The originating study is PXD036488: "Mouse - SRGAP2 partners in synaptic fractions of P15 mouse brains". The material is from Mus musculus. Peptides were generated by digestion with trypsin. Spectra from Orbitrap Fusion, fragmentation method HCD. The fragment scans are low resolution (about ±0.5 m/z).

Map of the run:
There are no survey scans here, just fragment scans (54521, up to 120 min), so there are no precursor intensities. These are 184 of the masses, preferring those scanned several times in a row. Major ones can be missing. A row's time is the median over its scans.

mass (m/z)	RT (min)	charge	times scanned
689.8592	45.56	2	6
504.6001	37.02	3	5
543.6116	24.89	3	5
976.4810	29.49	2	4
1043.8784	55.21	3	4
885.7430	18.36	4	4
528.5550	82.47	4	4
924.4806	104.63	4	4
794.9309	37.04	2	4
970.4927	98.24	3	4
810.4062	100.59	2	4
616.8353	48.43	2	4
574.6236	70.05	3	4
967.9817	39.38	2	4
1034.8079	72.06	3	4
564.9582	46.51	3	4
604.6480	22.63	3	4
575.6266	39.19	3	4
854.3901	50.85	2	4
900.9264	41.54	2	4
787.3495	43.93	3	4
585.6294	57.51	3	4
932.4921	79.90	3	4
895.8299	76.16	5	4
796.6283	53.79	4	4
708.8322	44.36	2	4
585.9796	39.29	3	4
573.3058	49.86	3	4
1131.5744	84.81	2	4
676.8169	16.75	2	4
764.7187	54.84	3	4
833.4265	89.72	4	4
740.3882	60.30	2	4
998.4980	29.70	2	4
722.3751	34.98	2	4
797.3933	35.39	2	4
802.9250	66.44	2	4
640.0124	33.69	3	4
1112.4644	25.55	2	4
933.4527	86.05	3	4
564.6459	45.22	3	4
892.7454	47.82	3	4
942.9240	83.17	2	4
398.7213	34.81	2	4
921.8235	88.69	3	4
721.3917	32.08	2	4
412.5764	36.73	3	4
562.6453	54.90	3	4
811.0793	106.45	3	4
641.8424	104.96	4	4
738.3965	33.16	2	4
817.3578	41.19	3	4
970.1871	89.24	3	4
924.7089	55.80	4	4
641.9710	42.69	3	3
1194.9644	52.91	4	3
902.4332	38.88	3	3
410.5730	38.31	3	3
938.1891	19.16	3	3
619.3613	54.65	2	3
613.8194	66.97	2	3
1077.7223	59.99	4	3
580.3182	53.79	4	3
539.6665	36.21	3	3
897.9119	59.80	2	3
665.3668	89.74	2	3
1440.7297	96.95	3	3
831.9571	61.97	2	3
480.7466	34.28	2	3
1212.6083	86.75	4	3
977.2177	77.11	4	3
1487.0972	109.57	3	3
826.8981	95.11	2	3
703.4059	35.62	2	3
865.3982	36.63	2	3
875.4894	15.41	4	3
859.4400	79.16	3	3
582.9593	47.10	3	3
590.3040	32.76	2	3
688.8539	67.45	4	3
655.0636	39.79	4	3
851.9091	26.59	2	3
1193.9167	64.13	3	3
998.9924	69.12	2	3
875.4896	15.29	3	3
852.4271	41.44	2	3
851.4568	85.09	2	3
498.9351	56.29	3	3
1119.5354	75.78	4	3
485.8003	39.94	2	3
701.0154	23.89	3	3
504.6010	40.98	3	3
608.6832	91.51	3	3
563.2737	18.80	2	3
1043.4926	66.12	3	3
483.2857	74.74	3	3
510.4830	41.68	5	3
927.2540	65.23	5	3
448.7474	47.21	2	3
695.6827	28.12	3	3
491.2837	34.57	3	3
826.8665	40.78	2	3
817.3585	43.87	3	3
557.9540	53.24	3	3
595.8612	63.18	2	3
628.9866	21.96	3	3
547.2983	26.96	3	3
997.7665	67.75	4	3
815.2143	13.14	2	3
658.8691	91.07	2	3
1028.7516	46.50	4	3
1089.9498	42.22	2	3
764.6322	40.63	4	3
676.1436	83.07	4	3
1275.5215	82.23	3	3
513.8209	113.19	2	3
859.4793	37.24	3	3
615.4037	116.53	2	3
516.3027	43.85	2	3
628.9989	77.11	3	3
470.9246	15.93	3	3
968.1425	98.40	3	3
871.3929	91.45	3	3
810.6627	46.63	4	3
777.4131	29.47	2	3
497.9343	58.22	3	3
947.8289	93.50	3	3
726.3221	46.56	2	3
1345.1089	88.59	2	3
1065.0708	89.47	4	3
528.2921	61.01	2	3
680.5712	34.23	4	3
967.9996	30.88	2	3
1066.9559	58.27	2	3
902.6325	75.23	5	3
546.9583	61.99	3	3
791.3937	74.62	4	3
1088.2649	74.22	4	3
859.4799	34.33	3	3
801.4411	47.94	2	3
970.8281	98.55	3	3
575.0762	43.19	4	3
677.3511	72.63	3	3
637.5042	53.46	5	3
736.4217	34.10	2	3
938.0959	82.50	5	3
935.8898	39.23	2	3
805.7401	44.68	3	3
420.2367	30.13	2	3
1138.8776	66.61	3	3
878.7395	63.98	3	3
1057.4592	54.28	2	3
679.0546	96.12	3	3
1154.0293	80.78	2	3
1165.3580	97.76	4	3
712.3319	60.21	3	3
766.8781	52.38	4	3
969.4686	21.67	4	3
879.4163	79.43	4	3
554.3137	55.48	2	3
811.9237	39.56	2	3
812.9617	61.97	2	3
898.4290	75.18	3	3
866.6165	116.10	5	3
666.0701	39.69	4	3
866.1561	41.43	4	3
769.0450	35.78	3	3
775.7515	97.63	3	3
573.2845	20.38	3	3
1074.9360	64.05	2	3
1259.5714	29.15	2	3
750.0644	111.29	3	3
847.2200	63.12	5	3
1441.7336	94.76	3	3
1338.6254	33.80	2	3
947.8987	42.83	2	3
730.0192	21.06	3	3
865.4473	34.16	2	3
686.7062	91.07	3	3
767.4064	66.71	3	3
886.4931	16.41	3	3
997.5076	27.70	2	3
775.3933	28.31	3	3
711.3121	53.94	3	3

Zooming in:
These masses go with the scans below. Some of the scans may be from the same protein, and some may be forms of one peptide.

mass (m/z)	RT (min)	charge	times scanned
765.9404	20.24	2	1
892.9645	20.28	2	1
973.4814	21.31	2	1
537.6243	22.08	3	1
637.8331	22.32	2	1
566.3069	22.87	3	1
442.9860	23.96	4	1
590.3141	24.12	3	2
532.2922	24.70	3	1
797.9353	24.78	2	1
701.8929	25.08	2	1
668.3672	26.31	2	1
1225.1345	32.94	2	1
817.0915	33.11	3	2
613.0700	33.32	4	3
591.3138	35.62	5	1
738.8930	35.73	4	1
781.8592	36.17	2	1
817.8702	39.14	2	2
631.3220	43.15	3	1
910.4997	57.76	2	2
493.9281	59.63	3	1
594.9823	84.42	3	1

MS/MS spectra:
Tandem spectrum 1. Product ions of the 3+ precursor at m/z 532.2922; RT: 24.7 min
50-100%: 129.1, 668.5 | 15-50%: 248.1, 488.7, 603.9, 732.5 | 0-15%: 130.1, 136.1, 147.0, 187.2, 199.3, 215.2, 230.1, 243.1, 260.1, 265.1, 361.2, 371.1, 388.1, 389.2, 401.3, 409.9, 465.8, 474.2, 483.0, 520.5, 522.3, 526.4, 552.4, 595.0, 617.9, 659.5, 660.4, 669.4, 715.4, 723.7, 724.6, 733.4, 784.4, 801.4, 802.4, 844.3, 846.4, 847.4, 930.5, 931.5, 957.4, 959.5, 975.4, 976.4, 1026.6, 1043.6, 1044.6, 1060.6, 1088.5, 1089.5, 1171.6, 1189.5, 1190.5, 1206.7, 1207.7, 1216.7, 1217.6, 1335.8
Proposed sequence: MKEYLEGRNLITK
Probability: 0.99
Not ruled out: none in contention
From: SLIT-ROBO Rho GTPase-activating protein 2 (Srgap2, Q91Z67)
Annotated peaks: [(129.1, "y1-H2O"), (136.1, "imm. Y"), (147.0, "y1"), (230.1, "y2-H2O"), (243.1, "b2-NH3"), (248.1, "y2"), (260.1, "b2"), (389.2, "b3"), (401.3, "y7 2+"), (474.2, "y4"), (488.7, "y12 3+"), (522.3, "y9 2+"), (526.4, "prec-H2O 3+"), (603.9, "y10 2+"), (617.9, "b10 2+"), (659.5, "y11-H2O 2+"), (668.5, "y11 2+"), (732.5, "y12 2+"), (801.4, "y7"), (802.4, "y7 isotope"), (930.5, "y8"), (1043.6, "y9"), (1044.6, "y9 isotope"), (1206.7, "y10"), (1207.7, "y10 isotope")]

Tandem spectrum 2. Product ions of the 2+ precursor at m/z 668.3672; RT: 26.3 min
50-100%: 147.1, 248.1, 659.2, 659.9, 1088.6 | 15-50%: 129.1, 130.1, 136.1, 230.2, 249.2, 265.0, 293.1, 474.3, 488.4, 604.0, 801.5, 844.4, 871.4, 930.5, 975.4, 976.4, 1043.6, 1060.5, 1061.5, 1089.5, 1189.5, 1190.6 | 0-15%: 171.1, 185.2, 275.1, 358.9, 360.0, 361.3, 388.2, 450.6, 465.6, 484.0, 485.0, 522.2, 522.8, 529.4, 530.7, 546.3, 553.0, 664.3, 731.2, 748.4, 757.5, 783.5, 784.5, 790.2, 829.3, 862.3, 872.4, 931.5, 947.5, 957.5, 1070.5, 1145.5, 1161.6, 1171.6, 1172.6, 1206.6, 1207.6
Compared with scan 1, this peptide measures about 259.13 Da lighter. Recurring here: scan 1's y2, y4, y7, y8, y9, y9 2+, y10 and y10 2+. Moved by the same mass, divided by the ion's charge: scan 1's b10 2+ to 488.4 (b8 2+ here).
Proposed sequence: EYLEGRNLITK
Probability: 0.99
Not ruled out: none in contention
From: SLIT-ROBO Rho GTPase-activating protein 2 (Srgap2, Q91Z67)
Annotated peaks: [(129.1, "y1-H2O"), (136.1, "imm. Y"), (147.1, "y1"), (230.2, "y2-H2O"), (248.1, "y2"), (265.0, "a2"), (275.1, "b2-H2O"), (293.1, "b2"), (361.3, "y3"), (388.2, "b3-H2O"), (465.6, "y8 2+"), (474.3, "y4"), (488.4, "b8 2+"), (522.8, "y9 2+"), (604.0, "y10 2+"), (659.2, "prec-H2O 2+"), (731.2, "b6-NH3"), (748.4, "b6"), (783.5, "y7-H2O"), (801.5, "y7"), (844.4, "b7-H2O"), (862.3, "b7"), (930.5, "y8"), (931.5, "y8 isotope"), (947.5, "a8"), (957.5, "b8-H2O"), (975.4, "b8"), (976.4, "b8 isotope"), (1043.6, "y9"), (1070.5, "b9-H2O"), (1088.6, "b9"), (1089.5, "b9 isotope"), (1161.6, "a10"), (1171.6, "b10-H2O"), (1172.6, "b10-H2O isotope"), (1189.5, "b10"), (1190.6, "b10 isotope"), (1206.6, "y10")]

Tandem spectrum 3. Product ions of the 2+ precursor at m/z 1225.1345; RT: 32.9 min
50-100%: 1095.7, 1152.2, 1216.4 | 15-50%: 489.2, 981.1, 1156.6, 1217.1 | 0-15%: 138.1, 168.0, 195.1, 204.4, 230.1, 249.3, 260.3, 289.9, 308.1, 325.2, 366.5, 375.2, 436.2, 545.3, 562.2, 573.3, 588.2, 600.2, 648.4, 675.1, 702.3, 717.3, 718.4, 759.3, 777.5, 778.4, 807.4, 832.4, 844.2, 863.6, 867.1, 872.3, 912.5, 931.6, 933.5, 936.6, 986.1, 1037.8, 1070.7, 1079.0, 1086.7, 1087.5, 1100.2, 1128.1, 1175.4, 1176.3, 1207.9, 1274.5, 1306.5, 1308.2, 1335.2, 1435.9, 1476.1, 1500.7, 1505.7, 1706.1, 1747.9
Proposed sequence: HGLQHEGIFRVSGSQVEVNDIK
Probability: 0.99
Not ruled out: none in contention
From: SLIT-ROBO Rho GTPase-activating protein 2 (Srgap2, Q91Z67)
Annotated peaks: [(195.1, "b2"), (260.3, "y2"), (289.9, "b3-H2O"), (308.1, "b3"), (375.2, "y3"), (436.2, "b4"), (489.2, "y4"), (545.3, "a5"), (573.3, "b5"), (588.2, "y5"), (702.3, "b6"), (717.3, "y6"), (718.4, "y6 isotope"), (759.3, "b7"), (844.2, "a8"), (872.3, "b8"), (931.6, "b17 2+"), (981.1, "b18 2+"), (1095.7, "b20 2+"), (1128.1, "y20 2+"), (1152.2, "b21 2+"), (1156.6, "y21 2+"), (1175.4, "y11 or b10"), (1216.4, "prec-H2O 2+"), (1217.1, "prec-NH3 2+"), (1274.5, "y12 or b11"), (1505.7, "b14"), (1747.9, "y16")]

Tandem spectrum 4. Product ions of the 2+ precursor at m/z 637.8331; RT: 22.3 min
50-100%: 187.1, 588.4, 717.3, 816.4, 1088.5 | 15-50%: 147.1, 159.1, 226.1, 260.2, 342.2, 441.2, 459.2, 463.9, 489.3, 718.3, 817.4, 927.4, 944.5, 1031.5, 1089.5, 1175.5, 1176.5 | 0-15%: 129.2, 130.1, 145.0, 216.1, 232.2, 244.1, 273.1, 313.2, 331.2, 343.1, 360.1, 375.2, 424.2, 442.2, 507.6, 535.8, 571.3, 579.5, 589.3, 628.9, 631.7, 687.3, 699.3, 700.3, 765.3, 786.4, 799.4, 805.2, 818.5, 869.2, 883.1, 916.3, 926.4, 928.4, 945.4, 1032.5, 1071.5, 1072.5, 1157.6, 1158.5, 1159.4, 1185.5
Against scan 3, this peptide measures about 1174.60 Da lighter. The peaks in common include scan 3's y2, y3, y4, y5 and y6. Shifted by that mass: that scan's b14 to 331.2 (b4 here).
Proposed sequence: VSGSQVEVNDIK
Probability: 0.99
Not ruled out: none in contention
From: SLIT-ROBO Rho GTPase-activating protein 2 (Srgap2, Q91Z67) (or a close relative)
Annotated peaks: [(129.2, "y1-H2O"), (147.1, "y1"), (159.1, "a2"), (187.1, "b2"), (216.1, "a3"), (226.1, "b3-H2O"), (244.1, "b3"), (260.2, "y2"), (313.2, "b4-H2O"), (331.2, "b4"), (375.2, "y3"), (441.2, "b5-H2O"), (459.2, "b5"), (463.9, "y8-H2O 2+"), (489.3, "y4"), (535.8, "y10-H2O 2+"), (571.3, "y5-NH3"), (588.4, "y5"), (589.3, "y5 isotope"), (628.9, "prec-H2O 2+"), (687.3, "b7"), (699.3, "y6-H2O"), (717.3, "y6"), (718.3, "y6 isotope"), (786.4, "b8"), (799.4, "y7-NH3"), (816.4, "y7"), (817.4, "y7 isotope"), (926.4, "y8-H2O"), (927.4, "y8-NH3"), (928.4, "y8-NH3 isotope"), (944.5, "y8"), (945.4, "y8 isotope"), (1031.5, "y9"), (1032.5, "y9 isotope"), (1071.5, "y10-NH3"), (1072.5, "y10-NH3 isotope"), (1088.5, "y10"), (1089.5, "y10 isotope"), (1157.6, "y11-H2O"), (1158.5, "y11-NH3"), (1159.4, "y11-NH3 isotope"), (1175.5, "y11"), (1176.5, "y11 isotope")]

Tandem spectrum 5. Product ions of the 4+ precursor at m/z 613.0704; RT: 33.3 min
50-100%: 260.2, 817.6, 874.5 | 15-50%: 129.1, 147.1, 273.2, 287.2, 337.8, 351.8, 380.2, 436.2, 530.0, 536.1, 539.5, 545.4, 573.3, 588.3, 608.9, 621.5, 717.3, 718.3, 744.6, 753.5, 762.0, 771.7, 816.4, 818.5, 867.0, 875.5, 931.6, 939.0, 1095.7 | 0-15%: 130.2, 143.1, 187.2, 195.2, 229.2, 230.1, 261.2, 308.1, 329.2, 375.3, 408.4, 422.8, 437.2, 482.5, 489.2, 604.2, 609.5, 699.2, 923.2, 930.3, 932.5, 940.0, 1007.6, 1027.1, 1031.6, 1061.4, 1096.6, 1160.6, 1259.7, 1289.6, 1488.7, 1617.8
The same neutral mass as scan 3, at another charge and at about the same time. Recurring here: that scan's b5, b17 2+, b20 2+, y2, y3, y4, y5 and y6.
Proposed sequence: HGLQHEGIFRVSGSQVEVNDIK
Probability: 0.99
Not ruled out: none in contention
From: SLIT-ROBO Rho GTPase-activating protein 2 (Srgap2, Q91Z67)
Annotated peaks: [(129.1, "y1-H2O"), (147.1, "y1"), (195.2, "b2"), (260.2, "y2"), (287.2, "b5 2+"), (308.1, "b3"), (351.8, "b6 2+"), (375.3, "y3"), (380.2, "b7 2+"), (436.2, "b4"), (437.2, "b4 isotope"), (489.2, "y4"), (545.4, "b15 3+"), (573.3, "b5"), (588.3, "y5"), (608.9, "prec-H2O 4+"), (621.5, "b17 3+"), (699.2, "y6-H2O"), (717.3, "y6"), (718.3, "y6 isotope"), (744.6, "b14-H2O 2+"), (753.5, "b14 2+"), (771.7, "y21 3+"), (816.4, "y7"), (817.6, "b15 2+"), (867.0, "b16 2+"), (874.5, "y16 2+"), (931.6, "b17 2+"), (939.0, "y17 2+"), (1007.6, "y18 2+"), (1031.6, "y9"), (1095.7, "b20 2+"), (1488.7, "b14-NH3")]

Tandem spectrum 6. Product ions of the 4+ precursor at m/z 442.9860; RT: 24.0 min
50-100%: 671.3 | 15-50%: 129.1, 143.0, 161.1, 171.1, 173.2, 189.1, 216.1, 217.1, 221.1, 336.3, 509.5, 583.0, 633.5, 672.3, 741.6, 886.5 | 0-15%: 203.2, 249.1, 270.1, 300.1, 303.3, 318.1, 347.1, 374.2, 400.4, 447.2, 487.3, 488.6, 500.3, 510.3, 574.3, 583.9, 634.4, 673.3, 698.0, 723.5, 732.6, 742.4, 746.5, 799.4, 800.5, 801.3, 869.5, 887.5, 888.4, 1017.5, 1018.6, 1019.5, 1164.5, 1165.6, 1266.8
Proposed sequence: STVSETFMSKPSIAKR
Probability: 0.99
Not ruled out: none in contention
From: SLIT-ROBO Rho GTPase-activating protein 2 (Srgap2, Q91Z67)
Annotated peaks: [(161.1, "a2"), (171.1, "b2-H2O"), (189.1, "b2"), (270.1, "b3-H2O"), (303.3, "y2"), (336.3, "y6 2+"), (347.1, "a4"), (374.2, "y3"), (400.4, "y7 2+"), (487.3, "y4"), (488.6, "y13-H2O 3+"), (500.3, "y9-H2O 2+"), (509.5, "y9 2+"), (574.3, "y5"), (583.0, "y10 2+"), (633.5, "y11 2+"), (671.3, "y6"), (672.3, "y6 isotope"), (698.0, "y12 2+"), (732.6, "y13-H2O 2+"), (741.6, "y13 2+"), (799.4, "y7"), (800.5, "y7 isotope"), (886.5, "y8"), (887.5, "y8 isotope"), (1017.5, "y9"), (1018.6, "y9 isotope"), (1164.5, "y10"), (1165.6, "y10 isotope")]

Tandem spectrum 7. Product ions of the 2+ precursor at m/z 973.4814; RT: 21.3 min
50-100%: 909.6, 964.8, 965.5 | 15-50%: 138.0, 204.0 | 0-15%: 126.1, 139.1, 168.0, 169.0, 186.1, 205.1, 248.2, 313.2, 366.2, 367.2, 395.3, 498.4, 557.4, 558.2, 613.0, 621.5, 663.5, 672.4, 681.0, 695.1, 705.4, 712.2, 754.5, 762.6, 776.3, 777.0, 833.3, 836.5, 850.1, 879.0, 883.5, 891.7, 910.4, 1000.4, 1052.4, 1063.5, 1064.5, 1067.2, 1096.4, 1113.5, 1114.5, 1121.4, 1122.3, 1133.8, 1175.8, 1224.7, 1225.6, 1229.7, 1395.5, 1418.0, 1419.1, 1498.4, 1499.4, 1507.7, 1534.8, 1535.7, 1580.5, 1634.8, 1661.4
Proposed sequence: RRANQQETEQFYFTK
Probability: 0.99
Not ruled out: none in contention
From: SLIT-ROBO Rho GTPase-activating protein 2 (Srgap2, Q91Z67)
Annotated peaks: [(248.2, "y2"), (313.2, "b2"), (366.2, "b3-H2O"), (395.3, "y3"), (558.2, "y4"), (705.4, "y5"), (754.5, "b6"), (833.3, "y6"), (850.1, "b13 2+"), (883.5, "b7"), (964.8, "prec-H2O 2+"), (1063.5, "y8"), (1064.5, "y8 isotope"), (1096.4, "b9-NH3"), (1113.5, "b9"), (1114.5, "b9 isotope"), (1224.7, "b10-NH3"), (1225.6, "b10-NH3 isotope"), (1534.8, "b12-NH3"), (1535.7, "b12-NH3 isotope")]

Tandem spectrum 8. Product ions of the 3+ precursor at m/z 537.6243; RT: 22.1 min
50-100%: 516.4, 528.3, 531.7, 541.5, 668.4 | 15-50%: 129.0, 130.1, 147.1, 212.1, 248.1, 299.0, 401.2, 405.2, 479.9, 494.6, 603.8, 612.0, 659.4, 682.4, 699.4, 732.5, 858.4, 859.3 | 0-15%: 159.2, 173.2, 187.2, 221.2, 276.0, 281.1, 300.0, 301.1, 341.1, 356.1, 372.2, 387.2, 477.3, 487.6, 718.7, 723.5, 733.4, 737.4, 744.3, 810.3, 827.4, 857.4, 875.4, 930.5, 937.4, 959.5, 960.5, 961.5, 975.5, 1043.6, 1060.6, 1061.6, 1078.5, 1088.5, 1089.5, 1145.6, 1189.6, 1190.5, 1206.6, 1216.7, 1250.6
Relative to scan 1, the neutral mass is about 16.00 Da heavier. The peaks in common include scan 1's y2, y7 2+, y8, y9, y10, y10 2+, y11 2+ and y12 2+. Moved by the same mass: scan 1's b2 to 276.0, b3 to 405.2.
Proposed sequence: M(ox)KEYLEGRNLITK
Probability: 0.99
Not ruled out: none in contention
From: SLIT-ROBO Rho GTPase-activating protein 2 (Srgap2, Q91Z67)
Annotated peaks: [(129.0, "y1-H2O"), (147.1, "y1"), (248.1, "y2"), (276.0, "b2"), (341.1, "b5 2+"), (387.2, "b3-H2O"), (401.2, "y7 2+"), (405.2, "b3"), (531.7, "prec-H2O 3+"), (603.8, "y10 2+"), (659.4, "y11-H2O 2+"), (668.4, "y11 2+"), (682.4, "b11 2+"), (723.5, "y12-H2O 2+"), (732.5, "y12 2+"), (744.3, "y6"), (810.3, "b6"), (930.5, "y8"), (1043.6, "y9"), (1189.6, "y10-NH3"), (1190.5, "y10-NH3 isotope"), (1206.6, "y10"), (1250.6, "b10")]

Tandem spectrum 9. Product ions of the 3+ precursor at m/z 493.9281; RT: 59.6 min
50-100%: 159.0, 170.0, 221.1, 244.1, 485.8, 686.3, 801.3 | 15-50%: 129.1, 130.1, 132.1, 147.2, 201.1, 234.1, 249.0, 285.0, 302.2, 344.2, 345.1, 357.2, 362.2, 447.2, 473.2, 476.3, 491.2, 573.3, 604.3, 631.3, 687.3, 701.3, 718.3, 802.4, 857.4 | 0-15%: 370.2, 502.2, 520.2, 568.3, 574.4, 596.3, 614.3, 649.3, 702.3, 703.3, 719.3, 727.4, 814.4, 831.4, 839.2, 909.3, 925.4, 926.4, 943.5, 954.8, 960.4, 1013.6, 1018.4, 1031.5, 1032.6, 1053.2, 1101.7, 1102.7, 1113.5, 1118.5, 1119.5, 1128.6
Proposed sequence: TFLSAELNLEQSK
Probability: 0.99
Not ruled out: none in contention
From: SLIT-ROBO Rho GTPase-activating protein 2 (Srgap2, Q91Z67)
Annotated peaks: [(129.1, "y1-H2O"), (130.1, "y1-NH3"), (147.2, "y1"), (221.1, "a2"), (234.1, "y2"), (249.0, "b2"), (344.2, "b3-H2O or y3-H2O"), (362.2, "y3 or b3"), (473.2, "y4-H2O"), (491.2, "y4"), (502.2, "b5-H2O"), (520.2, "b5"), (604.3, "y5"), (631.3, "b6-H2O"), (649.3, "b6"), (701.3, "y6-NH3"), (718.3, "y6"), (719.3, "y6 isotope"), (814.4, "y7-NH3"), (831.4, "y7"), (943.5, "y8-NH3"), (960.4, "y8"), (1031.5, "y9"), (1032.6, "y9 isotope")]

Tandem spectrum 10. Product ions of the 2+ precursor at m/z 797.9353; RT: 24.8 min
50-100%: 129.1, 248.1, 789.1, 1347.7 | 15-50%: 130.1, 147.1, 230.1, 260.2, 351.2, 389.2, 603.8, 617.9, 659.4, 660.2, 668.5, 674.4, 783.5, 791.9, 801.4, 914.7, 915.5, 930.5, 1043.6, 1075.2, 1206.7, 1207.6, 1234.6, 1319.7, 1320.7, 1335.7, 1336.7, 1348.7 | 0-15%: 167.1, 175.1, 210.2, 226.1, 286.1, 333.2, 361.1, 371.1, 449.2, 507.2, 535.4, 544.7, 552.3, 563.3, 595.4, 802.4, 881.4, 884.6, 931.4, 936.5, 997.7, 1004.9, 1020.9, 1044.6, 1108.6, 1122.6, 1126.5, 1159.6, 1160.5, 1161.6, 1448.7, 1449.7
The same neutral mass as scan 1, in a different charge state and at about the same time. The peaks in common include that scan's y1, y2, y7, y8, y9, y10, y10 2+ and y11 2+.
Proposed sequence: MKEYLEGRNLITK
Probability: 0.99
Not ruled out: none in contention
From: SLIT-ROBO Rho GTPase-activating protein 2 (Srgap2, Q91Z67)
Annotated peaks: [(129.1, "y1-H2O"), (147.1, "y1"), (230.1, "y2-H2O"), (248.1, "y2"), (260.2, "b2"), (361.1, "a3 or y3"), (371.1, "b3-H2O"), (389.2, "b3"), (552.3, "b4"), (603.8, "y10 2+"), (617.9, "b10 2+"), (668.5, "y11 2+"), (674.4, "b11 2+"), (789.1, "prec-H2O 2+"), (801.4, "y7"), (802.4, "y7 isotope"), (930.5, "y8"), (931.4, "y8 isotope"), (1043.6, "y9"), (1044.6, "y9 isotope"), (1206.7, "y10"), (1207.6, "y10 isotope"), (1234.6, "b10"), (1319.7, "a11"), (1335.7, "y11"), (1336.7, "y11 isotope"), (1347.7, "b11"), (1348.7, "b11 isotope"), (1448.7, "b12"), (1449.7, "b12 isotope")]

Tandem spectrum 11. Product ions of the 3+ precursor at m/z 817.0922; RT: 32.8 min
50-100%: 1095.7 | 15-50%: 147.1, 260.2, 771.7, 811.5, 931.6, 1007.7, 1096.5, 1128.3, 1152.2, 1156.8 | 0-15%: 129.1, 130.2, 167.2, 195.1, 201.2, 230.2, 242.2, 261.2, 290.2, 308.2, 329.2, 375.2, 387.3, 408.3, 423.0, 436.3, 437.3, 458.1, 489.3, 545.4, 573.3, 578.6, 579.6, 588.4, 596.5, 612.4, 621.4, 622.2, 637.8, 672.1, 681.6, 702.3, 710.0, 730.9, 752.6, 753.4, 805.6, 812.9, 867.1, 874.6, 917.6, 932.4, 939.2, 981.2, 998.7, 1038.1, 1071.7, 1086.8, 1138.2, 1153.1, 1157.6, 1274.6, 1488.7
The same neutral mass as scan 3, at another charge and at about the same time. Shared peaks include that scan's b18 2+, b20 2+, b21 2+, y2, y3, y4, y20 2+ and y21 2+.
Proposed sequence: HGLQHEGIFRVSGSQVEVNDIK
Probability: 0.99
Not ruled out: none in contention
From: SLIT-ROBO Rho GTPase-activating protein 2 (Srgap2, Q91Z67)
Annotated peaks: [(129.1, "y1-H2O"), (147.1, "y1"), (195.1, "b2"), (242.2, "y2-H2O"), (260.2, "y2"), (290.2, "b3-H2O"), (308.2, "b3"), (375.2, "y3"), (436.3, "b4"), (437.3, "b4 isotope"), (489.3, "y4"), (573.3, "b5"), (621.4, "b17 3+"), (681.6, "b12 2+"), (702.3, "b6"), (710.0, "b13 2+"), (730.9, "b20 3+"), (752.6, "y20 3+"), (753.4, "b14 2+"), (771.7, "y21 3+"), (811.5, "prec-H2O 3+"), (867.1, "b16 2+"), (874.6, "y16 2+"), (931.6, "b17 2+"), (939.2, "y17 2+"), (981.2, "b18 2+"), (998.7, "y18-H2O 2+"), (1007.7, "y18 2+"), (1038.1, "b19 2+"), (1071.7, "y19 2+"), (1086.8, "b20-H2O 2+"), (1095.7, "b20 2+"), (1128.3, "y20 2+"), (1152.2, "b21 2+"), (1156.8, "y21 2+")]

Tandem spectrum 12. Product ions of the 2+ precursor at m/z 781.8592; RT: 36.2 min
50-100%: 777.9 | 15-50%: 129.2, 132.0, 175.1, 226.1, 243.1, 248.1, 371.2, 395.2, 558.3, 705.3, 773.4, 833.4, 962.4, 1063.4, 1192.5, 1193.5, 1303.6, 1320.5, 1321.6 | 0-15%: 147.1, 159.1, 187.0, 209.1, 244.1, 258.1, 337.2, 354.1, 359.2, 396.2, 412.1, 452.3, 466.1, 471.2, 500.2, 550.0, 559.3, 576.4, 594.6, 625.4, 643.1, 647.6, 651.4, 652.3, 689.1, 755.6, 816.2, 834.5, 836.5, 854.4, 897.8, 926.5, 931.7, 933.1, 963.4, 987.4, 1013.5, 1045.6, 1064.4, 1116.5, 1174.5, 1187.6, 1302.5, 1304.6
Relative to scan 7, this peptide measures about 383.24 Da lighter. The peaks in common include that scan's y2, y3, y4, y5, y6 and y8. Shifted by that mass: scan 7's b6 to 371.2 (b3 here), b7 to 500.2 (b4 here).
Proposed sequence: NQQETEQFYFTK
Probability: 0.99
Not ruled out: none in contention
From: SLIT-ROBO Rho GTPase-activating protein 2 (Srgap2, Q91Z67)
Annotated peaks: [(147.1, "y1"), (226.1, "b2-NH3"), (243.1, "b2"), (248.1, "y2"), (354.1, "b3-NH3"), (371.2, "b3"), (395.2, "y3"), (396.2, "y3 isotope"), (500.2, "b4"), (558.3, "y4"), (559.3, "y4 isotope"), (705.3, "y5"), (816.2, "y6-NH3"), (833.4, "y6"), (834.5, "y6 isotope"), (962.4, "y7"), (963.4, "y7 isotope"), (987.4, "b8-H2O"), (1063.4, "y8"), (1064.4, "y8 isotope"), (1174.5, "y9-H2O"), (1192.5, "y9"), (1193.5, "y9 isotope"), (1302.5, "y10-H2O"), (1303.6, "y10-NH3"), (1304.6, "y10-NH3 isotope"), (1320.5, "y10"), (1321.6, "y10 isotope")]

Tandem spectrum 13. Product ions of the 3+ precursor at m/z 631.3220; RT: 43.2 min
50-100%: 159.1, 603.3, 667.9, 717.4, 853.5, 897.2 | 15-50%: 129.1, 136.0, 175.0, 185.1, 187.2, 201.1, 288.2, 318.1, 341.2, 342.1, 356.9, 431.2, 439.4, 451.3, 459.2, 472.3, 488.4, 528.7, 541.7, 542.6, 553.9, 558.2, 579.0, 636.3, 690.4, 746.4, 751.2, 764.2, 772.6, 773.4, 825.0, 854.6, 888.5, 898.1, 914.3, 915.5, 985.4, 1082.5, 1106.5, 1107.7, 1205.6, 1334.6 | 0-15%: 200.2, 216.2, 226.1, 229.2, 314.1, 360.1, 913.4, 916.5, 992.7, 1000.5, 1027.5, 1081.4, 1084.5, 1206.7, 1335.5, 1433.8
Compared with scan 4, this peptide measures about 617.29 Da heavier. Shared peaks include scan 4's b2 and b5. Moved by the same mass: that scan's y1 to 764.2 (y6 here), y3 to 992.7 (y8 here), y4 to 1106.5 (y9 here), y5 to 1205.6 (y10 here), y6 to 1334.6 (y11 here).
Proposed sequence: VSGSQVEVNDIKNAFER
Probability: 0.99
Not ruled out: none in contention
From: SLIT-ROBO Rho GTPase-activating protein 2 (Srgap2, Q91Z67)
Annotated peaks: [(159.1, "a2"), (175.0, "y1"), (187.2, "b2"), (216.2, "a3"), (226.1, "b3-H2O or y3 2+"), (431.2, "a5"), (439.4, "y7 2+"), (451.3, "y3"), (459.2, "b5"), (553.9, "y9 2+"), (558.2, "b6"), (603.3, "y10 2+"), (636.3, "y5"), (667.9, "y11 2+"), (717.4, "y12 2+"), (746.4, "y6-H2O"), (764.2, "y6"), (772.6, "y13-H2O 2+"), (825.0, "y14 2+"), (853.5, "y15 2+"), (897.2, "y16 2+"), (992.7, "y8"), (1106.5, "y9"), (1107.7, "y9 isotope"), (1205.6, "y10"), (1206.7, "y10 isotope"), (1334.6, "y11"), (1335.5, "y11 isotope"), (1433.8, "y12")]

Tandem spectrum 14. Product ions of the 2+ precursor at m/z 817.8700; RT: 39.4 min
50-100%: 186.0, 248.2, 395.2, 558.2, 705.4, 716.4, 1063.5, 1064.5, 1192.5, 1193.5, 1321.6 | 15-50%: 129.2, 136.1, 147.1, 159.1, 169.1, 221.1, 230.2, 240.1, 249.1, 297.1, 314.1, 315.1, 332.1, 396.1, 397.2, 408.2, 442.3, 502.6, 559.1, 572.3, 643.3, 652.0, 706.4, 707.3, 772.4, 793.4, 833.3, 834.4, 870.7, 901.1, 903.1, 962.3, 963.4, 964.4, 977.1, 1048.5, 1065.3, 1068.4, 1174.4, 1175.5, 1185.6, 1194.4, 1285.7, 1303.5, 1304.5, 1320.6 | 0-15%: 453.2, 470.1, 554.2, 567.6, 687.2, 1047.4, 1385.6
Against scan 12, the neutral mass is about 72.02 Da heavier. Recurring here: scan 12's y1, y2, y3, y4 and y5.
Proposed sequence: ANQQETEQ(deam)FYFTK
Probability: 0.90
Not ruled out: none in contention
From: SLIT-ROBO Rho GTPase-activating protein 2 (Srgap2, Q91Z67)
Annotated peaks: [(136.1, "imm. Y"), (147.1, "y1"), (169.1, "b2-NH3"), (186.0, "b2"), (230.2, "y2-H2O"), (248.2, "y2"), (297.1, "b3-NH3"), (314.1, "b3"), (395.2, "y3"), (396.1, "y3 isotope"), (442.3, "b4"), (554.2, "b5-NH3"), (558.2, "y4"), (559.1, "y4 isotope"), (687.2, "y5-H2O"), (705.4, "y5"), (706.4, "y5 isotope"), (834.4, "y6"), (963.4, "y7"), (964.4, "y7 isotope"), (1047.4, "y8-NH3"), (1064.5, "y8"), (1065.3, "y8 isotope"), (1175.5, "y9-H2O"), (1193.5, "y9"), (1194.4, "y9 isotope"), (1303.5, "y10-H2O"), (1321.6, "y10")]

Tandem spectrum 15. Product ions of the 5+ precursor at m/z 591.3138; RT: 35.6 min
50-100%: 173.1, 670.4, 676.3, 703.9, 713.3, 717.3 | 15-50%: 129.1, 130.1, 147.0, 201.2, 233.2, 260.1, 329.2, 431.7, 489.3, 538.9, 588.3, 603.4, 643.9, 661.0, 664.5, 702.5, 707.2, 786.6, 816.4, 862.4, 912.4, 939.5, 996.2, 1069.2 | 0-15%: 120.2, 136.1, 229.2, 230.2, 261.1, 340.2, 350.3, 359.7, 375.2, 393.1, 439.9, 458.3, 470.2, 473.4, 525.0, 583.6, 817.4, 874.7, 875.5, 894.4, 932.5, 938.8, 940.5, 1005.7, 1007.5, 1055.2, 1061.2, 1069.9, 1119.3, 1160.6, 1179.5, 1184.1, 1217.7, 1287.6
Compared with scan 11, the neutral mass is about 503.28 Da heavier. Recurring here: scan 11's y1, y2, y3, y4, y16 2+, y17 2+ and y18 2+. Moved by the same mass: that scan's b4 to 939.5 (b8 here).
Proposed sequence: FISRHGLQHEGIFRVSGSQVEVNDIK
Probability: 0.99
Not ruled out: none in contention
From: SLIT-ROBO Rho GTPase-activating protein 2 (Srgap2, Q91Z67)
Annotated peaks: [(129.1, "y1-H2O"), (147.0, "y1"), (233.2, "a2"), (260.1, "y2"), (359.7, "y6 2+"), (375.2, "y3"), (470.2, "b8 2+"), (489.3, "y4"), (538.9, "b9 2+"), (583.6, "y16 3+"), (588.3, "y5"), (603.4, "b10 2+"), (670.4, "b18 3+"), (713.3, "b19 3+"), (717.3, "y6"), (816.4, "y7"), (874.7, "y16 2+"), (938.8, "y17 2+"), (939.5, "b8"), (940.5, "b8 isotope"), (996.2, "b18-H2O 2+"), (1007.5, "y18 2+"), (1069.2, "b19 2+"), (1119.3, "y20-H2O 2+")]

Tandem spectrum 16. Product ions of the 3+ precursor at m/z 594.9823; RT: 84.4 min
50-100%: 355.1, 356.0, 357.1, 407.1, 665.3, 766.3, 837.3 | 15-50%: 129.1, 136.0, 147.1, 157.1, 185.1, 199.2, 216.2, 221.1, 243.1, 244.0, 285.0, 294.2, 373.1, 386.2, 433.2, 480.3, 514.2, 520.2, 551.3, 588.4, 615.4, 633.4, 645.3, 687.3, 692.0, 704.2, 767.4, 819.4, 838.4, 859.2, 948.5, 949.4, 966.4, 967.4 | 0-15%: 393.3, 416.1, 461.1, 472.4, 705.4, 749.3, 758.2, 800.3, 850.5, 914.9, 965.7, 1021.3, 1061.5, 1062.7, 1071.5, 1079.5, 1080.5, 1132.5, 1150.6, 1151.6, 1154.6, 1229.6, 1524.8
Proposed sequence: NEYLLALEATNASVFK
Probability: 0.99
Not ruled out: none in contention
From: SLIT-ROBO Rho GTPase-activating protein 2 (Srgap2, Q91Z67)
Annotated peaks: [(129.1, "y1-H2O"), (136.0, "imm. Y"), (147.1, "y1"), (216.2, "a2"), (244.0, "b2"), (294.2, "y2"), (393.3, "y3"), (407.1, "b3"), (480.3, "y4"), (520.2, "b4"), (551.3, "y5"), (615.4, "b5-H2O"), (633.4, "b5"), (665.3, "y6"), (704.2, "b6"), (705.4, "b6 isotope"), (749.3, "y7-NH3"), (766.3, "y7"), (767.4, "y7 isotope"), (800.3, "b7-NH3"), (819.4, "b15 2+ or y8-H2O"), (837.3, "y8"), (838.4, "y8 isotope"), (948.5, "y9-H2O"), (949.4, "y9-H2O isotope"), (966.4, "y9"), (967.4, "y9 isotope"), (1061.5, "y10-H2O"), (1079.5, "y10"), (1080.5, "y10 isotope"), (1132.5, "y11-H2O"), (1150.6, "y11")]

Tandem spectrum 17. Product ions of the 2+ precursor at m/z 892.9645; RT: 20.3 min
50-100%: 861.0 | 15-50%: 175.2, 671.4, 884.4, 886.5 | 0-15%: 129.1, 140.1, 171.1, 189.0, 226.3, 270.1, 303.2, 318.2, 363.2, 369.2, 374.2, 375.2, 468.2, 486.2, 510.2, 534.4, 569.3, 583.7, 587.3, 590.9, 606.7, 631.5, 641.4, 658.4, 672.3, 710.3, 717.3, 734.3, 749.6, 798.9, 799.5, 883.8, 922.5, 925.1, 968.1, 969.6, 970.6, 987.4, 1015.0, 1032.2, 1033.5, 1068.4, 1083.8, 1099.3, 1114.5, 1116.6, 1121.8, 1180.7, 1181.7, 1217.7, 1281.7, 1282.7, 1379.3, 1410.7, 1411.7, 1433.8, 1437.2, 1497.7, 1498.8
Compared with scan 6, the neutral mass is about 16.00 Da heavier. Shared peaks include that scan's b2, y2, y3, y6, y7 and y8. Moved by the same mass, divided by the ion's charge: scan 6's y9 to 1033.5, y10 to 1180.7, y10 2+ to 590.9, y11 2+ to 641.4, y13 2+ to 749.6.
Proposed sequence: STVSETFM(ox)SKPSIAKR
Probability: 0.99
Not ruled out: none in contention
From: SLIT-ROBO Rho GTPase-activating protein 2 (Srgap2, Q91Z67)
Annotated peaks: [(171.1, "b2-H2O"), (175.2, "y1"), (189.0, "b2"), (270.1, "b3-H2O"), (303.2, "y2"), (374.2, "y3"), (486.2, "b5-H2O"), (587.3, "b6-H2O"), (590.9, "y10 2+"), (641.4, "y11 2+"), (671.4, "y6"), (672.3, "y6 isotope"), (734.3, "b7-H2O"), (749.6, "y13 2+"), (798.9, "y14 2+"), (799.5, "y7"), (883.8, "prec-H2O 2+"), (886.5, "y8"), (1033.5, "y9"), (1114.5, "b10"), (1180.7, "y10"), (1181.7, "y10 isotope"), (1281.7, "y11"), (1282.7, "y11 isotope"), (1410.7, "y12"), (1411.7, "b13"), (1497.7, "y13"), (1498.8, "y13 isotope")]

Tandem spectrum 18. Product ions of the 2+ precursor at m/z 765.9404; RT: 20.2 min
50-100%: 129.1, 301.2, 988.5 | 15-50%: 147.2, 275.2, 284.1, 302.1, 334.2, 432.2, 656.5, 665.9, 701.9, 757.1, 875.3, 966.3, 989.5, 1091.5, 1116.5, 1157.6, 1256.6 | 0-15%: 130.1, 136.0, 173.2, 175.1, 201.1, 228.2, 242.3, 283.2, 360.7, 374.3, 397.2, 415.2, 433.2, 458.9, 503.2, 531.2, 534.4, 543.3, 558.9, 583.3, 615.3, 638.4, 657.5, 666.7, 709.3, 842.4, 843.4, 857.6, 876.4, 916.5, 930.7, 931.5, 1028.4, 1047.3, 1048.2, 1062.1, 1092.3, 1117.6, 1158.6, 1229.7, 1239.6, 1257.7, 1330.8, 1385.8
Proposed sequence: LSTLKIENEEVKK
Probability: 0.99
Not ruled out: none in contention
From: SLIT-ROBO Rho GTPase-activating protein 2 (Srgap2, Q91Z67)
Annotated peaks: [(129.1, "y1-H2O"), (147.2, "y1"), (173.2, "a2"), (201.1, "b2"), (275.2, "y2"), (284.1, "b3-H2O"), (374.3, "y3"), (397.2, "b4-H2O"), (415.2, "b4"), (503.2, "y4"), (543.3, "b5"), (558.9, "y9 2+"), (615.3, "y5-NH3 or y10 2+"), (638.4, "b6-H2O"), (656.5, "b6"), (657.5, "b6 isotope"), (665.9, "y11 2+"), (757.1, "prec-H2O 2+"), (875.3, "y7"), (876.4, "y7 isotope"), (988.5, "y8"), (989.5, "y8 isotope"), (1028.4, "b9"), (1116.5, "y9"), (1117.6, "y9 isotope"), (1157.6, "b10"), (1158.6, "b10 isotope"), (1229.7, "y10"), (1239.6, "b11-NH3"), (1256.6, "b11"), (1257.7, "b11 isotope"), (1330.8, "y11")]

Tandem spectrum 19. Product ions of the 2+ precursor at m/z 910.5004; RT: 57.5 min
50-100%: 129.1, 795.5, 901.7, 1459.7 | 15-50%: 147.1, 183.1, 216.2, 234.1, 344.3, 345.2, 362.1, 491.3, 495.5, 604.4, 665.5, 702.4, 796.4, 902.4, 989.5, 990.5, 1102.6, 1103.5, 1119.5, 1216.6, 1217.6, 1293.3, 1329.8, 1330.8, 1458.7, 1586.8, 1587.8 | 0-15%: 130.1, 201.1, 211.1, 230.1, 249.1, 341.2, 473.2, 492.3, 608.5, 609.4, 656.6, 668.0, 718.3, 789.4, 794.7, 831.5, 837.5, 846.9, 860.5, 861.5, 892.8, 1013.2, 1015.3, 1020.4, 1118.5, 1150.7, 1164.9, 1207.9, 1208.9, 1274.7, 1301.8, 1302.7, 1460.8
Relative to scan 9, the neutral mass is about 340.22 Da heavier. The peaks in common include that scan's y1, y2, y4, y5, y6 and y7. Shifted by that mass: scan 9's b5 to 860.5 (b8 here), b6 to 989.5 (b9 here).
Proposed sequence: ALRTFLSAELNLEQSK
Probability: 0.99
Not ruled out: none in contention
From: SLIT-ROBO Rho GTPase-activating protein 2 (Srgap2, Q91Z67)
Annotated peaks: [(129.1, "y1-H2O"), (147.1, "y1"), (216.2, "y2-H2O"), (234.1, "y2"), (341.2, "b3"), (362.1, "y3"), (473.2, "y4-H2O"), (491.3, "y4"), (492.3, "y4 isotope"), (495.5, "b9 2+"), (604.4, "y5"), (665.5, "b12 2+"), (702.4, "b6"), (718.3, "y6"), (789.4, "b7"), (831.5, "y7"), (837.5, "b15 2+"), (860.5, "b8"), (901.7, "prec-H2O 2+"), (902.4, "prec-NH3 2+"), (989.5, "b9"), (990.5, "b9 isotope"), (1102.6, "b10"), (1103.5, "b10 isotope"), (1118.5, "y10"), (1216.6, "b11"), (1217.6, "b11 isotope"), (1329.8, "b12"), (1330.8, "b12 isotope"), (1458.7, "b13"), (1586.8, "b14"), (1587.8, "b14 isotope")]

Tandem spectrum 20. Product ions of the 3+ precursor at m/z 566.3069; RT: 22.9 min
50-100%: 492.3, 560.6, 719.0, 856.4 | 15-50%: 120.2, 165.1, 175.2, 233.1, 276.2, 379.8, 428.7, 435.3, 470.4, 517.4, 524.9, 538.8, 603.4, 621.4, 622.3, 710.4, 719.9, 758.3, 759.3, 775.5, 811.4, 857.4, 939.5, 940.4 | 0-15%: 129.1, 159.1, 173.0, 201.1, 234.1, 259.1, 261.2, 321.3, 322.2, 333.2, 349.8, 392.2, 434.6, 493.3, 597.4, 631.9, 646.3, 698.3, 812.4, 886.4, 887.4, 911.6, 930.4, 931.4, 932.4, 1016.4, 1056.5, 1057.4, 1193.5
Relative to scan 15, the neutral mass is about 1255.63 Da lighter. Shared peaks include scan 15's b8, b8 2+ and b9 2+. Moved by the same mass, divided by the ion's charge: that scan's y18 2+ to 379.8 (y6 2+ here).
Proposed sequence: FISRHGLQHEGIFR
Probability: 0.99
Not ruled out: none in contention
From: SLIT-ROBO Rho GTPase-activating protein 2 (Srgap2, Q91Z67)
Annotated peaks: [(120.2, "imm. F"), (175.2, "y1"), (233.1, "a2"), (261.2, "b2"), (321.3, "b5 2+"), (322.2, "y2"), (349.8, "b6 2+"), (379.8, "y6 2+"), (435.3, "y3"), (470.4, "b8 2+"), (492.3, "y4"), (493.3, "y4 isotope"), (517.4, "y13 3+"), (538.8, "b9 2+"), (560.6, "prec-H2O 3+"), (597.4, "y10 2+"), (603.4, "b10 2+ or y5-H2O"), (621.4, "y5"), (622.3, "y5 isotope"), (631.9, "b11 2+"), (698.3, "b6"), (719.0, "y12 2+"), (758.3, "y6"), (759.3, "y6 isotope"), (775.5, "y13 2+"), (811.4, "b7"), (812.4, "b7 isotope"), (886.4, "y7"), (887.4, "y7 isotope"), (939.5, "b8"), (940.4, "b8 isotope"), (1056.5, "y9"), (1057.4, "y9 isotope"), (1193.5, "y10")]

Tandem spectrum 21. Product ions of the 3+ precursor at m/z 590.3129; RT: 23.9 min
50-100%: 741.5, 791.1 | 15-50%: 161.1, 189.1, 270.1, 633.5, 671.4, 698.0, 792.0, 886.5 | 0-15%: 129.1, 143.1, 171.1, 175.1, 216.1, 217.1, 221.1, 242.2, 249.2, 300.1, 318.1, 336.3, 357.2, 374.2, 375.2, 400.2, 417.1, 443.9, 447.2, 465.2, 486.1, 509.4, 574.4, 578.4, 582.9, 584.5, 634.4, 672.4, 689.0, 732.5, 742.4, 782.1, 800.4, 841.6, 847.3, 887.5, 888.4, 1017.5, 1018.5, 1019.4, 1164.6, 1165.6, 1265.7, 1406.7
Same neutral mass as scan 6, in a different charge state and at about the same time. The peaks in common include scan 6's y8, y9, y9 2+, y10, y10 2+, y11 2+, y12 2+ and y13 2+.
Proposed sequence: STVSETFMSKPSIAKR
Probability: 0.99
Not ruled out: none in contention
From: SLIT-ROBO Rho GTPase-activating protein 2 (Srgap2, Q91Z67)
Annotated peaks: [(161.1, "a2"), (171.1, "b2-H2O"), (175.1, "y1"), (189.1, "b2"), (270.1, "b3-H2O"), (336.3, "y6 2+"), (374.2, "y3"), (375.2, "b4"), (443.9, "y8 2+"), (509.4, "y9 2+"), (574.4, "y5"), (582.9, "y10 2+"), (584.5, "prec-H2O 3+"), (633.5, "y11 2+"), (671.4, "y6"), (672.4, "y6 isotope"), (689.0, "y12-H2O 2+"), (698.0, "y12 2+"), (732.5, "y13-H2O 2+"), (741.5, "y13 2+"), (782.1, "y14-H2O 2+"), (791.1, "y14 2+"), (886.5, "y8"), (887.5, "y8 isotope"), (1017.5, "y9"), (1018.5, "y9 isotope"), (1164.6, "y10"), (1165.6, "y10 isotope"), (1265.7, "y11")]

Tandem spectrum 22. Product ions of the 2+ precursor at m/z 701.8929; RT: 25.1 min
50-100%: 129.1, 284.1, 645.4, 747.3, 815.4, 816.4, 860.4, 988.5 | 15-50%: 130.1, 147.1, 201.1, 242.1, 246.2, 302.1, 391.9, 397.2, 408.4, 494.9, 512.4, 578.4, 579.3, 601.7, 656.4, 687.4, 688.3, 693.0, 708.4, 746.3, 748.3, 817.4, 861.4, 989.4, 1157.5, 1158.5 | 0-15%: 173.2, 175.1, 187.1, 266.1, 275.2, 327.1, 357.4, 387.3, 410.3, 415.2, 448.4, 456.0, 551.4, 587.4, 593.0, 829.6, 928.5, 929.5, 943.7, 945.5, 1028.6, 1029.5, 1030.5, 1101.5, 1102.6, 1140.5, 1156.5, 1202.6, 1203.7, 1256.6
Compared with scan 18, the neutral mass is about 128.09 Da lighter. The peaks in common include that scan's b2, b4, b6, b9, b10, b11 and y1. Shifted by that mass, divided by the ion's charge: scan 18's y3 to 246.2 (y2 here), y7 to 747.3 (y6 here), y8 to 860.4 (y7 here), y9 to 988.5 (y8 here), y9 2+ to 494.9 (y8 2+ here).
Proposed sequence: LSTLKIENEEVK
Probability: 0.99
Not ruled out: none in contention
From: SLIT-ROBO Rho GTPase-activating protein 2 (Srgap2, Q91Z67)
Annotated peaks: [(129.1, "y1-H2O"), (147.1, "y1"), (173.2, "a2"), (201.1, "b2"), (246.2, "y2"), (284.1, "b3-H2O"), (302.1, "b3"), (387.3, "a4"), (397.2, "b4-H2O"), (415.2, "b4"), (494.9, "y8 2+"), (551.4, "y9 2+"), (601.7, "y10 2+"), (645.4, "y11 2+"), (656.4, "b6"), (693.0, "prec-H2O 2+"), (747.3, "y6"), (748.3, "y6 isotope"), (860.4, "y7"), (861.4, "y7 isotope"), (988.5, "y8"), (989.4, "y8 isotope"), (1028.6, "b9"), (1101.5, "y9"), (1102.6, "y9 isotope"), (1140.5, "b10-NH3"), (1157.5, "b10"), (1158.5, "b10 isotope"), (1202.6, "y10"), (1203.7, "y10 isotope"), (1256.6, "b11")]

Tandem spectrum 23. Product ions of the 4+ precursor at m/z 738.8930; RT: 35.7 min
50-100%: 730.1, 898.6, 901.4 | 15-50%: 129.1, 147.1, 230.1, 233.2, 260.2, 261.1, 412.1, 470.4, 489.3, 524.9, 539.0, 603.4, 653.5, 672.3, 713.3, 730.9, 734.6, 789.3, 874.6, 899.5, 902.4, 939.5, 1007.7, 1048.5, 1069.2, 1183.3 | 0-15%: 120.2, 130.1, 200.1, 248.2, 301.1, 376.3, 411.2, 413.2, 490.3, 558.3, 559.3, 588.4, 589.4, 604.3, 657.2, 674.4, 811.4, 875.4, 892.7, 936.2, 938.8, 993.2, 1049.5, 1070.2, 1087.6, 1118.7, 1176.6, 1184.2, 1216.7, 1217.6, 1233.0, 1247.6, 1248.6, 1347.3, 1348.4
Same neutral mass as scan 15, in a different charge state and at about the same time. Recurring here: scan 15's b19 2+, b19 3+, y1, y2, y4, y5, y16 2+ and y18 2+.
Proposed sequence: FISRHGLQHEGIFRVSGSQVEVNDIK
Probability: 0.99
Not ruled out: none in contention
From: SLIT-ROBO Rho GTPase-activating protein 2 (Srgap2, Q91Z67)
Annotated peaks: [(129.1, "y1-H2O"), (147.1, "y1"), (233.2, "a2"), (260.2, "y2"), (470.4, "b8 2+"), (489.3, "y4"), (539.0, "b9 2+"), (588.4, "y5"), (603.4, "b10 2+"), (672.3, "y18 3+"), (713.3, "b19 3+"), (734.6, "prec-H2O 4+"), (789.3, "y14 2+ or b21 3+"), (811.4, "b7"), (874.6, "y16 2+"), (898.6, "b24 3+ or y24 3+"), (936.2, "b25 3+ or y25 3+"), (939.5, "b8"), (1007.7, "y18 2+"), (1048.5, "a9"), (1069.2, "b19 2+"), (1118.7, "b20 2+"), (1183.3, "b21 2+"), (1233.0, "b22 2+")]

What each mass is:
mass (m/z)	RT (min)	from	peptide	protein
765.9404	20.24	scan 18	LSTLKIENEEVKK	Srgap2
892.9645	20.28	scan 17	STVSETFM(ox)SKPSIAKR	Srgap2
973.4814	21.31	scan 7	RRANQQETEQFYFTK	Srgap2
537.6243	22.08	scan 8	M(ox)KEYLEGRNLITK	Srgap2
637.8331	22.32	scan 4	VSGSQVEVNDIK	Srgap2 (or a close relative)
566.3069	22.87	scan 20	FISRHGLQHEGIFR	Srgap2
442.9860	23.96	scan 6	STVSETFMSKPSIAKR	Srgap2
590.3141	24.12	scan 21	STVSETFMSKPSIAKR	Srgap2
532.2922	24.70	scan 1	MKEYLEGRNLITK	Srgap2
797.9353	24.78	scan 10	MKEYLEGRNLITK	Srgap2
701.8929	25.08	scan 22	LSTLKIENEEVK	Srgap2
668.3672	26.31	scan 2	EYLEGRNLITK	Srgap2
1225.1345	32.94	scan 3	HGLQHEGIFRVSGSQVEVNDIK	Srgap2
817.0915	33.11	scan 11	HGLQHEGIFRVSGSQVEVNDIK	Srgap2
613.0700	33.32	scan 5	HGLQHEGIFRVSGSQVEVNDIK	Srgap2
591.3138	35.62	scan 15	FISRHGLQHEGIFRVSGSQVEVNDIK	Srgap2
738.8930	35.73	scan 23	FISRHGLQHEGIFRVSGSQVEVNDIK	Srgap2
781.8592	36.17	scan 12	NQQETEQFYFTK	Srgap2
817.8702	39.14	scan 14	ANQQETEQ(deam)FYFTK	Srgap2
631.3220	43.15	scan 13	VSGSQVEVNDIKNAFER	Srgap2
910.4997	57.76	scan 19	ALRTFLSAELNLEQSK	Srgap2
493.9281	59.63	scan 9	TFLSAELNLEQSK	Srgap2
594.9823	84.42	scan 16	NEYLLALEATNASVFK	Srgap2

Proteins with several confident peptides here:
- Scans 1, 2, 3, 4, 5, 6, 7, 8, 9, 10, 11, 12, 13, 14, 15, 16, 17, 18, 19, 20, 21, 22 and 23: 16 peptides of SLIT-ROBO Rho GTPase-activating protein 2 (Srgap2, Q91Z67). These scans cover residues 251-266, 291-306, 377-389, 424-466 and 514-544 of its 1071 residues. 1 of the peptides could also come from a close relative.